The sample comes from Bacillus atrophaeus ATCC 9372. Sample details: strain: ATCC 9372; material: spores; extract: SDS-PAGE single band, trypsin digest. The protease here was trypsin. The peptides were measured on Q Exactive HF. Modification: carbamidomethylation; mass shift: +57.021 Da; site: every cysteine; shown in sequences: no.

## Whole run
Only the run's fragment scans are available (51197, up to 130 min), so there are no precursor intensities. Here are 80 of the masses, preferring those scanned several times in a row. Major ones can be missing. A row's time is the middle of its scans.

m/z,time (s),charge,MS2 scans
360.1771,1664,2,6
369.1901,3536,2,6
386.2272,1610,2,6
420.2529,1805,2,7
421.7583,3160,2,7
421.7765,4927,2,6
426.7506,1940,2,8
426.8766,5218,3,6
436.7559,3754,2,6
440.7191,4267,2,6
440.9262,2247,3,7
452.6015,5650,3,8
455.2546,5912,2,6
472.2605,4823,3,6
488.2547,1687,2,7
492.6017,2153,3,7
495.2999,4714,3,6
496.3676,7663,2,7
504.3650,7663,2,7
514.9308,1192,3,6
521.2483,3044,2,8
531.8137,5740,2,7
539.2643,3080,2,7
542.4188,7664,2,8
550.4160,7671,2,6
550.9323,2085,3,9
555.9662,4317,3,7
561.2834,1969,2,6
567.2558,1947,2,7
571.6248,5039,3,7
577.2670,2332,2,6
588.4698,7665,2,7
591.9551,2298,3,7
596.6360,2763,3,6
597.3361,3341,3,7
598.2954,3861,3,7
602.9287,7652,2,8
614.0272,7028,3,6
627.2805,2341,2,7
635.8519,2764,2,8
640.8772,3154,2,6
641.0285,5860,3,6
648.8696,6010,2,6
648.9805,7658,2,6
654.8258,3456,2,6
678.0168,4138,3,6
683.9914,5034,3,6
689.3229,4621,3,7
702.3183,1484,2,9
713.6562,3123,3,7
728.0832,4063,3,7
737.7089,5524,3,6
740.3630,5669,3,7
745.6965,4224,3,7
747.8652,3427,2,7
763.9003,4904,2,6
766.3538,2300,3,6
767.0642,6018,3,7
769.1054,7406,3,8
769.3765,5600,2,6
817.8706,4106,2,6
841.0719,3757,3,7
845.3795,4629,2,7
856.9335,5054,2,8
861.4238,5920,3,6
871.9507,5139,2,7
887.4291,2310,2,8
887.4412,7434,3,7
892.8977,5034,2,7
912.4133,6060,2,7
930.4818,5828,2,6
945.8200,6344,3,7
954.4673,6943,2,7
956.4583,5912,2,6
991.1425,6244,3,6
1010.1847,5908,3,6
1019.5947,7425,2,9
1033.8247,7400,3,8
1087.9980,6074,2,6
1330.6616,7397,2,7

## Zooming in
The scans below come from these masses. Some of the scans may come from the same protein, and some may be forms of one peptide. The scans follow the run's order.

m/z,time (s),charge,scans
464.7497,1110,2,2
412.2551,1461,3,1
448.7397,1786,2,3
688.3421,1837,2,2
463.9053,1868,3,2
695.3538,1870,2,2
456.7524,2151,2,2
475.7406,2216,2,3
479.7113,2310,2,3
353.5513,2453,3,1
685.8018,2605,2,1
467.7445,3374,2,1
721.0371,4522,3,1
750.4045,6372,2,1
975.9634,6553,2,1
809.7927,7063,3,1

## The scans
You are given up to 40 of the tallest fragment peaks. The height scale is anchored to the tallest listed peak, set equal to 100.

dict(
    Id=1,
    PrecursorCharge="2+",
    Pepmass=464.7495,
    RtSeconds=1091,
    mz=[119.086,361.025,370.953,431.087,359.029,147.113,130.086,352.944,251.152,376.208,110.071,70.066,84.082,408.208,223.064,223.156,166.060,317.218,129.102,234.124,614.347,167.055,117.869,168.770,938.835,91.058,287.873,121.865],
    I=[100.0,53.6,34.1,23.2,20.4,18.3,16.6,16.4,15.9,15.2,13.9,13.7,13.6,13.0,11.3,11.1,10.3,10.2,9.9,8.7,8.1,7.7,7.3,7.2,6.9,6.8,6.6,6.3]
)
Explained peaks: 147.113 [y1+]; 317.218 [y3+]; 408.208 [y7++]; 251.152 [b2+]; 129.102 [y1-H2O+]; 130.086 [y1-NH3+]; 614.347 [y6-CH4SO+]; 376.208 [y7-CH4SO++]; 223.156 [a2+]; 84.082 [imm(K-NH3)]; 110.071 [imm(H)]
Proposed sequence: LHM(ox)VDAVK
Est. probability: 0.99
Protein: Lysine--tRNA ligase (lysS, A0ABN3ZEX4)

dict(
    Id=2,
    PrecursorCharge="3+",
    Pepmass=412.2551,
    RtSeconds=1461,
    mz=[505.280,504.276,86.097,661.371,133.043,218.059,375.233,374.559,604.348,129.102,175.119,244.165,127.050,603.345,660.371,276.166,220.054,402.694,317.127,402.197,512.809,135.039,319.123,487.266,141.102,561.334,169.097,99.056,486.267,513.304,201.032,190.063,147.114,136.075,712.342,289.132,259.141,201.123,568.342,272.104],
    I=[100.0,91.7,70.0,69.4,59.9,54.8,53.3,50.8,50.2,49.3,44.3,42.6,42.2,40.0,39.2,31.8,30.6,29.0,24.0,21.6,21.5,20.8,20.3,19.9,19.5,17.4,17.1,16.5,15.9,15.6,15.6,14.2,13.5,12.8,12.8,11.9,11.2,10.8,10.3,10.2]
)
Explained peaks: 147.114 [y1+]; 244.165 [y2+]; 568.342 [y5+]; 512.809 [y9++]; 561.334 [y10++]; 374.559 [y10+++]; 129.102 [y1-H2O+]; 276.166 [y5-NH3++]; 86.097 [imm(L/I)]
Proposed sequence: IPAEKKPNIPK
Est. probability: 0.99
Protein: Menaquinol:cytochrome c reductase cytochrome c subunit (BATR1942_09140, A0ABM5LYE8)
Likely co-fragmented peptide: CGVEVTR (2+, m/z 410.70): 175.119 [y1+]; 218.059 [b2+]; 317.127 [b3+]; 375.233 [y3+]; 504.276 [y4+]; 603.345 [y5+]

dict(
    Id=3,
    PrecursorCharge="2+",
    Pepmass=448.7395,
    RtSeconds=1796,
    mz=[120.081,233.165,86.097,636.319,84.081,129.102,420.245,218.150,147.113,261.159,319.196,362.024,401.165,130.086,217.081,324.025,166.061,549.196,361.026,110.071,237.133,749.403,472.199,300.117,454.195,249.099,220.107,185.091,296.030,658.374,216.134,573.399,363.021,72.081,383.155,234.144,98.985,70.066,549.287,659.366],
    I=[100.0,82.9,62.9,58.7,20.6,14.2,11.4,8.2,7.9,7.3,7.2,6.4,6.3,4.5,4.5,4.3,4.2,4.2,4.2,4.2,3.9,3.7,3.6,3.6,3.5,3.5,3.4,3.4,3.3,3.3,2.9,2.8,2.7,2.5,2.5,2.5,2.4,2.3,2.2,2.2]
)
Explained peaks: 147.113 [y1+]; 218.150 [y2+]; 319.196 [y3+]; 420.245 [y4+]; 549.287 [y5+]; 636.319 [y6+]; 749.403 [y7+]; 261.159 [b2+]; 129.102 [y1-H2O+]; 130.086 [y1-NH3+]; 233.165 [a2+]; 217.081 [int(SE)]; 84.081 [imm(K-NH3)]; 86.097 [imm(L/I)]; 120.081 [imm(F)]
Proposed sequence: FISETTAK
Est. probability: 0.99
Protein: Menaquinol:cytochrome c reductase cytochrome c subunit (BATR1942_09140, A0ABM5LYE8)

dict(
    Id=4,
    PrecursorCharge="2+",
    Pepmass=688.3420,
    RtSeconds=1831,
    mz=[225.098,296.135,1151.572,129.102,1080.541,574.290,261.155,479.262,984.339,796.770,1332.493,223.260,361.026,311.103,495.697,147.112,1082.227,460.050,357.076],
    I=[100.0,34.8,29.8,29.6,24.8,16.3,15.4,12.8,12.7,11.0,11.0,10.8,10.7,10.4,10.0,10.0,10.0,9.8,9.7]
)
Explained peaks: 147.112 [y1+]; 261.155 [y2+]; 479.262 [y4+]; 1080.541 [y9+]; 1151.572 [y10+]; 225.098 [b2+]; 296.135 [b3+]; 129.102 [y1-H2O+]
Proposed sequence: SHAYTSHLFANK
Est. probability: 0.90
Protein: Large ribosomal subunit protein bL35 (rpmI, A0ABN3ZBM0)

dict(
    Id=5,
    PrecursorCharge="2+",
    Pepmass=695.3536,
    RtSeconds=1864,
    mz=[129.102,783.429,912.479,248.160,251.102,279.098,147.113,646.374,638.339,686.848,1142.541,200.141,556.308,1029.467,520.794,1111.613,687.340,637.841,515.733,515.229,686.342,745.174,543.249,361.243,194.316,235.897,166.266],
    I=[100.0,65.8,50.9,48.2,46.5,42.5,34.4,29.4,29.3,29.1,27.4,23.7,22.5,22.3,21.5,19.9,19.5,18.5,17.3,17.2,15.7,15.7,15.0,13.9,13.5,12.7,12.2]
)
Explained peaks: 147.113 [y1+]; 248.160 [y2+]; 361.243 [y3+]; 646.374 [y6+]; 783.429 [y7+]; 912.479 [y8+]; 520.794 [y9++]; 1111.613 [y10+]; 556.308 [y10++]; 637.841 [y11++]; 279.098 [b2+]; 1029.467 [b9+]; 515.229 [b9++]; 1142.541 [b10+]; 129.102 [y1-H2O+]; 251.102 [a2+]; 686.342 [p-H2O++]; 686.848 [p-NH3++]; 200.141 [int(AK)]; 515.733 [b9++ 13C]
Proposed sequence: DYAKEHGVEITK
Est. probability: 0.99
Protein: Lysine--tRNA ligase (lysS, A0ABN3ZEX4)

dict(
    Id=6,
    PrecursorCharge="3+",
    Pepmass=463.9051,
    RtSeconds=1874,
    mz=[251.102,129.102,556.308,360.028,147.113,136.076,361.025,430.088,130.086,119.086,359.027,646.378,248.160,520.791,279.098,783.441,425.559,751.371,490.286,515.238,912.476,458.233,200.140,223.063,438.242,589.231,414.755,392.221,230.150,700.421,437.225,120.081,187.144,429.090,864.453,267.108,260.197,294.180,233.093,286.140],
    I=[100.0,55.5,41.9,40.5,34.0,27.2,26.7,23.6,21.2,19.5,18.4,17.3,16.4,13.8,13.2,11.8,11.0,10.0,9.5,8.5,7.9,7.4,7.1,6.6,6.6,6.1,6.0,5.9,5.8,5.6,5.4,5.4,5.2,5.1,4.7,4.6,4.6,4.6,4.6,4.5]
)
Same neutral mass as scan 5, at another charge and at about the same time. The peaks in common include that scan's b9++, y1+, y2+, y6+, y7+, y8+, y9++ and y10++.
Explained peaks: 147.113 [y1+]; 248.160 [y2+]; 490.286 [y4+]; 646.378 [y6+]; 783.441 [y7+]; 392.221 [y7++]; 912.476 [y8+]; 520.791 [y9++]; 556.308 [y10++]; 425.559 [y11+++]; 279.098 [b2+]; 515.238 [b9++]; 129.102 [y1-H2O+]; 130.086 [y1-NH3+]; 230.150 [y2-H2O+]; 251.102 [a2+]; 458.233 [p-NH3+++]; 200.140 [int(AK)]; 267.108 [int(EH)]; 286.140 [int(GVE)]; 136.076 [imm(Y)]
Proposed sequence: DYAKEHGVEITK
Est. probability: 0.99
Protein: Lysine--tRNA ligase (lysS, A0ABN3ZEX4)

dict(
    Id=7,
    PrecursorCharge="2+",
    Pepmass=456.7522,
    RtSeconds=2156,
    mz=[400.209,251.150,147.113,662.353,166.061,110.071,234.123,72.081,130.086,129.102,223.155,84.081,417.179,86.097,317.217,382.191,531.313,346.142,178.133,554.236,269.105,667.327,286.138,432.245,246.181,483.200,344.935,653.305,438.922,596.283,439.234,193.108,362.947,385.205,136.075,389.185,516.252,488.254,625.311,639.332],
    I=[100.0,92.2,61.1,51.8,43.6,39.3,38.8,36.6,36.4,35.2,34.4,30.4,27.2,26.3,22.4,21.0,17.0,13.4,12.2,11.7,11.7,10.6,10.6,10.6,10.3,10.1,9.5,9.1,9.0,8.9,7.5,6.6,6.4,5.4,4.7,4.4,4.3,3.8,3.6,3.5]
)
Against scan 1, this peptide measures about 15.99 Da lighter. Shared peaks include that scan's b2+, y1+ and y3+. Moved by the same mass, divided by the ion's charge: scan 1's y7++ to 400.209.
Explained peaks: 147.113 [y1+]; 246.181 [y2+]; 317.217 [y3+]; 432.245 [y4+]; 531.313 [y5+]; 662.353 [y6+]; 400.209 [y7++]; 251.150 [b2+]; 382.191 [b3+]; 596.283 [b5+]; 667.327 [b6+]; 129.102 [y1-H2O+]; 130.086 [y1-NH3+]; 223.155 [a2+]; 269.105 [int(HM)]; 286.138 [int(VDA)]; 346.142 [int(MVD)]; 385.205 [int(VDAV)]; 417.179 [int(MVDA)]; 483.200 [int(HMVD)]; 72.081 [imm(V)]; 84.081 [imm(K-NH3)]; 86.097 [imm(L/I)]; 110.071 [imm(H)]
Proposed sequence: LHMVDAVK
Est. probability: 0.99
Protein: Lysine--tRNA ligase (lysS, A0ABN3ZEX4)

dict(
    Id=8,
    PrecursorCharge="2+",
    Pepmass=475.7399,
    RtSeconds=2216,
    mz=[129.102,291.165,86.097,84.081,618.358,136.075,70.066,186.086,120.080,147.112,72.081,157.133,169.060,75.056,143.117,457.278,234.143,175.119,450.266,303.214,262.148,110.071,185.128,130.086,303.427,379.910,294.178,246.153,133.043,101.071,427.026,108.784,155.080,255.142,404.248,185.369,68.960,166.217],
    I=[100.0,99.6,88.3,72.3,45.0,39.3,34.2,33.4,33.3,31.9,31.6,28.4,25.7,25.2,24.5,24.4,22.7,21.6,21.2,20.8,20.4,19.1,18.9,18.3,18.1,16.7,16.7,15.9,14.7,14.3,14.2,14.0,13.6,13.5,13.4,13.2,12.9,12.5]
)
Explained peaks: 147.112 [y1+]; 294.178 [y2+]; 450.266 [y4+]; 618.358 [y6+]; 186.086 [b2+]; 129.102 [y1-H2O+]; 130.086 [y1-NH3+]; 169.060 [b2-NH3+]; 70.066 [imm(P)]; 72.081 [imm(V)]; 84.081 [imm(K-NH3)]; 101.071 [imm(Q)]; 120.080 [imm(F)]
Proposed sequence: GQM(ox)PAGVFK
Est. probability: 0.99
Protein: Menaquinol:cytochrome c reductase cytochrome c subunit (BATR1942_09140, A0ABM5LYE8)

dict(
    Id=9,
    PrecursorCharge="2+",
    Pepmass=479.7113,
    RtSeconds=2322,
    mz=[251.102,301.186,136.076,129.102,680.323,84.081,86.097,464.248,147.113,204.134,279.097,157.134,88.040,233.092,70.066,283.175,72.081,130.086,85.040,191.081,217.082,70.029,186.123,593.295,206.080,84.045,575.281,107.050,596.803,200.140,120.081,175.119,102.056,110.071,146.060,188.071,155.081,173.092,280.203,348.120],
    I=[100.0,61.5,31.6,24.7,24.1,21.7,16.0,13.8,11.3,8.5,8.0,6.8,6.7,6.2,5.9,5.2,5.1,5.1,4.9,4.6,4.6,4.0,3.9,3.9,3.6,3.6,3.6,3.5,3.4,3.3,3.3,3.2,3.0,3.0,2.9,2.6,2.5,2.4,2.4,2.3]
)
Explained peaks: 147.113 [y1+]; 204.134 [y2+]; 301.186 [y3+]; 464.248 [y4+]; 593.295 [y5+]; 680.323 [y6+]; 279.097 [b2+]; 129.102 [y1-H2O+]; 130.086 [y1-NH3+]; 186.123 [y2-H2O+]; 283.175 [y3-H2O+]; 575.281 [y5-H2O+]; 348.120 [b3-H2O+]; 88.040 [a1+]; 251.102 [a2+]; 155.081 [int(PG)]; 217.082 [int(SE)]; 70.066 [imm(P)]; 84.045 [imm(E-H2O)]; 84.081 [imm(K-NH3)]; 102.056 [imm(E)]; 136.076 [imm(Y)]
Proposed sequence: DYSEYPGK
Est. probability: 0.99
Protein: Menaquinol:cytochrome c reductase cytochrome c subunit (BATR1942_09140, A0ABM5LYE8)

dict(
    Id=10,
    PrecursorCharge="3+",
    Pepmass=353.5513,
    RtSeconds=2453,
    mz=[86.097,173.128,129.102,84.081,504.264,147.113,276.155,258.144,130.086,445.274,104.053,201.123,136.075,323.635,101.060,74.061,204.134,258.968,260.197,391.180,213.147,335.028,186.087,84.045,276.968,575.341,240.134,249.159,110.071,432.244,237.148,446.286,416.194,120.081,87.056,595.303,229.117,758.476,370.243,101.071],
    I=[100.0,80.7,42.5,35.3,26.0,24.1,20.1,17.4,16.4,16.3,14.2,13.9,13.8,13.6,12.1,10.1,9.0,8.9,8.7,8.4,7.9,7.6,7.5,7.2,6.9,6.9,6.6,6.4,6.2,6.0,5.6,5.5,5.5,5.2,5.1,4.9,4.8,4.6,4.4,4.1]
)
Explained peaks: 147.113 [y1+]; 74.061 [y1++]; 260.197 [y2+]; 445.274 [y4+]; 370.243 [b3+]; 129.102 [y1-H2O+]; 130.086 [y1-NH3+]; 84.045 [imm(Q-NH3)]; 84.081 [imm(K-NH3)]; 86.097 [imm(L/I)]; 87.056 [imm(N)]; 101.071 [imm(Q)]; 104.053 [imm(M)]
Proposed sequence: IKQMLANIK
Est. probability: 0.99
Protein: Large ribosomal subunit protein bL35 (rpmI, A0ABN3ZBM0)

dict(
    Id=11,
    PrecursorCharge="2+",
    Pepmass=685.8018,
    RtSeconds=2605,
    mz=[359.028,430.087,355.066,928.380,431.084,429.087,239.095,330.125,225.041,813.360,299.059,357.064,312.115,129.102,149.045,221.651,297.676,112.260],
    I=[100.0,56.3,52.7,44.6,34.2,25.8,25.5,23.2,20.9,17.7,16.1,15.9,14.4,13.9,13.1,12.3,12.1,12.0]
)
Explained peaks: 813.360 [y7+]; 928.380 [y8+]; 330.125 [b3+]; 129.102 [y1-H2O+]; 312.115 [b3-H2O+]
Proposed sequence: EAEIDTESEGYK
Est. probability: 0.90
Protein: Menaquinol:cytochrome c reductase cytochrome c subunit (BATR1942_09140, A0ABM5LYE8)

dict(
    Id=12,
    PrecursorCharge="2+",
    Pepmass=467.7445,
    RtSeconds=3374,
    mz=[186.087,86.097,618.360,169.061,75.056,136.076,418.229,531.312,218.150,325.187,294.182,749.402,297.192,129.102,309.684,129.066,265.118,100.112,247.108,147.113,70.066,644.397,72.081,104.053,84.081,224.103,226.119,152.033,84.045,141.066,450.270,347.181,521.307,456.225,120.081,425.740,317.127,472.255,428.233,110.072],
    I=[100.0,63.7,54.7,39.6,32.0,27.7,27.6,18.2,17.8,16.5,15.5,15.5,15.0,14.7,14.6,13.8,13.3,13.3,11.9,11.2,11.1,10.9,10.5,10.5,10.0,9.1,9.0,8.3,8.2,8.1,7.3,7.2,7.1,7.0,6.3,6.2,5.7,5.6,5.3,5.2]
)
Compared with scan 8, the neutral mass is about 15.99 Da lighter. Shared peaks include scan 8's b2+, y1+, y2+, y4+ and y6+.
Explained peaks: 147.113 [y1+]; 294.182 [y2+]; 450.270 [y4+]; 521.307 [y5+]; 618.360 [y6+]; 309.684 [y6++]; 749.402 [y7+]; 186.087 [b2+]; 317.127 [b3+]; 129.102 [y1-H2O+]; 169.061 [b2-NH3+]; 129.066 [int(AG)]; 226.119 [int(PAG)]; 325.187 [int(PAGV)]; 472.255 [int(PAGVF)]; 70.066 [imm(P)]; 72.081 [imm(V)]; 84.045 [imm(Q-NH3)]; 84.081 [imm(K-NH3)]; 104.053 [imm(M)]; 120.081 [imm(F)]
Proposed sequence: GQMPAGVFK
Est. probability: 0.99
Protein: Menaquinol:cytochrome c reductase cytochrome c subunit (BATR1942_09140, A0ABM5LYE8)

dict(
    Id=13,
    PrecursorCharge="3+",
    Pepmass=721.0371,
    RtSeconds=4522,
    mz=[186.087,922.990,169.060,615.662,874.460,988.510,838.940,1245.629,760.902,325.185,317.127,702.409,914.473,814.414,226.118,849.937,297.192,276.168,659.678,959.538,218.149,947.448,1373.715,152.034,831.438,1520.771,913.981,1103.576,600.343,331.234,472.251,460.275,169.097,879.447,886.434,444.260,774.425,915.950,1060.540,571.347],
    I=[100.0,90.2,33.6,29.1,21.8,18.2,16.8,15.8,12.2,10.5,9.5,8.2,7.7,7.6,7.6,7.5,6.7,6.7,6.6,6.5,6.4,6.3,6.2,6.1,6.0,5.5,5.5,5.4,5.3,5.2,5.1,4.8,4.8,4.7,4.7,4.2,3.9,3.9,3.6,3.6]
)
Compared with scan 12, the neutral mass is about 1226.62 Da heavier. The peaks in common include scan 12's b2+ and b3+. Moved by the same mass, divided by the ion's charge: scan 12's y1+ to 1373.715 (y12+ here), y6++ to 922.990 (y17++ here).
Explained peaks: 218.149 [y2+]; 331.234 [y3+]; 460.275 [y4+]; 702.409 [y6+]; 831.438 [y7+]; 959.538 [y8+]; 1245.629 [y11+]; 1373.715 [y12+]; 760.902 [y13++]; 838.940 [y15++]; 874.460 [y16++]; 922.990 [y17++]; 615.662 [y17+++]; 988.510 [y18++]; 186.087 [b2+]; 317.127 [b3+]; 814.414 [y7-NH3+]; 913.981 [y17-H2O++]; 914.473 [y17-NH3++]; 169.060 [b2-NH3+]; 169.097 [int(PA)]; 226.118 [int(PAG)]; 276.168 [int(FK)]; 325.185 [int(PAGV)]; 472.251 [int(PAGVF)]
Proposed sequence: GQMPAGVFKGNDKELEELAK
Est. probability: 0.99
Protein: Menaquinol:cytochrome c reductase cytochrome c subunit (BATR1942_09140, A0ABM5LYE8)

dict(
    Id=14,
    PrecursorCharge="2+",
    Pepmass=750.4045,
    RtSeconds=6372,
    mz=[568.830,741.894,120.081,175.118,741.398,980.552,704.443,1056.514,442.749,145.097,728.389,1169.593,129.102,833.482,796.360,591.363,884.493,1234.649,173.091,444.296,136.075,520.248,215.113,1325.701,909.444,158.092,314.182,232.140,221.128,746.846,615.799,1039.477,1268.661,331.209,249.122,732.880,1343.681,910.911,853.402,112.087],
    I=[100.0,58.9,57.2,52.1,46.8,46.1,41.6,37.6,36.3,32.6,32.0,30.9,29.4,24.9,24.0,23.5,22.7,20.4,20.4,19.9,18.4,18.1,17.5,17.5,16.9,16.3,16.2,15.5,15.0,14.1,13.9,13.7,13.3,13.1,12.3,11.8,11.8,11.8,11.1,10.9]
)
Explained peaks: 175.118 [y1+]; 232.140 [y2+]; 331.209 [y3+]; 444.296 [y4+]; 591.363 [y5+]; 704.443 [y6+]; 833.482 [y7+]; 980.552 [y8+]; 568.830 [y9++]; 249.122 [b2+]; 520.248 [b4+]; 796.360 [b6+]; 909.444 [b7+]; 1056.514 [b8+]; 1169.593 [b9+]; 1268.661 [b10+]; 1325.701 [b11+]; 158.092 [y1-NH3+]; 215.113 [y2-NH3+]; 314.182 [y3-NH3+]; 1234.649 [y10-NH3+]; 1039.477 [b8-NH3+]; 221.128 [a2+]; 741.398 [p-H2O++]; 741.894 [p-NH3++]; 112.087 [imm(R-NH3)]; 120.081 [imm(F)]
Proposed sequence: FTDRFELFIVGR
Est. probability: 0.99
Protein: Lysine--tRNA ligase (lysS, A0ABN3ZEX4)

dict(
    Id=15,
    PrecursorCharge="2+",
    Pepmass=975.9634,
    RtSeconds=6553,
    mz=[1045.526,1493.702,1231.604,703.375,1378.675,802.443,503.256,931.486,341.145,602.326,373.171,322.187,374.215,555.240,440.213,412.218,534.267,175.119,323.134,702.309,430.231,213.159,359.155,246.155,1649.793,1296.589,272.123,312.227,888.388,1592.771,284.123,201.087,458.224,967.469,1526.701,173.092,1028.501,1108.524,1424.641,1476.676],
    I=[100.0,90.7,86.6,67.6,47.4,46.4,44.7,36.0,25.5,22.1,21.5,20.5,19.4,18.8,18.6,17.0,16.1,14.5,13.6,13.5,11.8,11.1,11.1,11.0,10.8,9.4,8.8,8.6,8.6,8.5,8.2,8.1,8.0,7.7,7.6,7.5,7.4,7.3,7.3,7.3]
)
Explained peaks: 175.119 [y1+]; 246.155 [y2+]; 374.215 [y3+]; 503.256 [y4+]; 602.326 [y5+]; 703.375 [y6+]; 802.443 [y7+]; 931.486 [y8+]; 1045.526 [y9+]; 1231.604 [y10+]; 1378.675 [y11+]; 1493.702 [y12+]; 1592.771 [y13+]; 1649.793 [y14+]; 201.087 [b2+]; 359.155 [b4+]; 458.224 [b5+]; 1028.501 [y9-NH3+]; 1476.676 [y12-NH3+]; 284.123 [b3-H2O+]; 341.145 [b4-H2O+]; 440.213 [b5-H2O+]; 555.240 [b6-H2O+]; 702.309 [b7-H2O+]; 888.388 [b8-H2O+]; 173.092 [a2+]; 430.231 [a5+]; 272.123 [int(GVD)]; 373.171 [int(TGVD)]
Proposed sequence: EATGVDFWNEVTVEQAR
Est. probability: 0.99
Protein: Lysine--tRNA ligase (lysS, A0ABN3ZEX4)

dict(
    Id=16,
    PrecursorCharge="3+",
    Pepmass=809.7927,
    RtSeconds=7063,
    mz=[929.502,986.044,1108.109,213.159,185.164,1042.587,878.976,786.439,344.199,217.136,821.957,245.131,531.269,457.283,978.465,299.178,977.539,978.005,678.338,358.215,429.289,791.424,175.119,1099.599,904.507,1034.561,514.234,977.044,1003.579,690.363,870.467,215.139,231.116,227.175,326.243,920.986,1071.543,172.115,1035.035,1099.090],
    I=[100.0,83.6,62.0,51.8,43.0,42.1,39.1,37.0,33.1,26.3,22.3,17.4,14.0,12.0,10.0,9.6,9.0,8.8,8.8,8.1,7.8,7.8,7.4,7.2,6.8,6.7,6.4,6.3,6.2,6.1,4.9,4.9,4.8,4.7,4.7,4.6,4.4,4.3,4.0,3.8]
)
Explained peaks: 175.119 [y1+]; 531.269 [y4+]; 678.338 [y5+]; 791.424 [y6+]; 904.507 [y7+]; 1003.579 [y8+]; 786.439 [y13++]; 821.957 [y14++]; 878.976 [y15++]; 929.502 [y16++]; 986.044 [y17++]; 1042.587 [y18++]; 1108.109 [y19++]; 213.159 [b2+]; 344.199 [b3+]; 457.283 [b4+]; 870.467 [y15-NH3++]; 920.986 [y16-NH3++]; 977.044 [y17-H2O++]; 977.539 [y17-NH3++]; 1099.599 [y19-NH3++]; 185.164 [a2+]; 429.289 [a4+]; 215.139 [int(LT)]; 217.136 [int(ML-CO)]; 227.175 [int(LL)]; 231.116 [int(VM)]; 245.131 [int(ML)]; 326.243 [int(VLL)]; 358.215 [int(MLL)]
Proposed sequence: LVMLLTNAPSIRDVLLFPQMR
Est. probability: 0.99
Protein: Lysine--tRNA ligase (lysS, A0ABN3ZEX4)

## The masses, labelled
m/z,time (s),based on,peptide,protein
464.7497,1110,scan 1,LHM(ox)VDAVK,lysS
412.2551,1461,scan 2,IPAEKKPNIPK,Menaquinol:cytochrome c reductase cytochrome c subunit (A0ABM5LYE8)
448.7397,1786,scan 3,FISETTAK,Menaquinol:cytochrome c reductase cytochrome c subunit (A0ABM5LYE8)
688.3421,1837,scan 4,SHAYTSHLFANK,rpmI
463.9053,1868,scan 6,DYAKEHGVEITK,lysS
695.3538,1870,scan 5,DYAKEHGVEITK,lysS
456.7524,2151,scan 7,LHMVDAVK,lysS
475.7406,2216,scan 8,GQM(ox)PAGVFK,Menaquinol:cytochrome c reductase cytochrome c subunit (A0ABM5LYE8)
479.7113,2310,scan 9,DYSEYPGK,Menaquinol:cytochrome c reductase cytochrome c subunit (A0ABM5LYE8)
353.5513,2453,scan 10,IKQMLANIK,rpmI
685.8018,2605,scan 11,EAEIDTESEGYK,Menaquinol:cytochrome c reductase cytochrome c subunit (A0ABM5LYE8)
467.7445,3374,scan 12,GQMPAGVFK,Menaquinol:cytochrome c reductase cytochrome c subunit (A0ABM5LYE8)
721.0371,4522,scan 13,GQMPAGVFKGNDKELEELAK,Menaquinol:cytochrome c reductase cytochrome c subunit (A0ABM5LYE8)
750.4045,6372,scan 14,FTDRFELFIVGR,lysS
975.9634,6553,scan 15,EATGVDFWNEVTVEQAR,lysS
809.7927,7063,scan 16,LVMLLTNAPSIRDVLLFPQMR,lysS

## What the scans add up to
- Scans 1, 5, 6, 7, 14, 15 and 16: 5 peptides of Lysine--tRNA ligase (lysS, A0ABN3ZEX4). These scans cover residues 323-359, 405-416 and 477-497 of its 499 residues.
- Scans 2, 3, 8, 9, 11, 12 and 13: 6 peptides of Menaquinol:cytochrome c reductase cytochrome c subunit (BATR1942_09140, A0ABM5LYE8). These scans cover residues 15-33, 174-185 and 228-255 of its 255 residues.
- Scans 4 and 10: 2 peptides of Large ribosomal subunit protein bL35 (rpmI, A0ABN3ZBM0). These scans cover residues 25-36 and 58-66 of its 66 residues.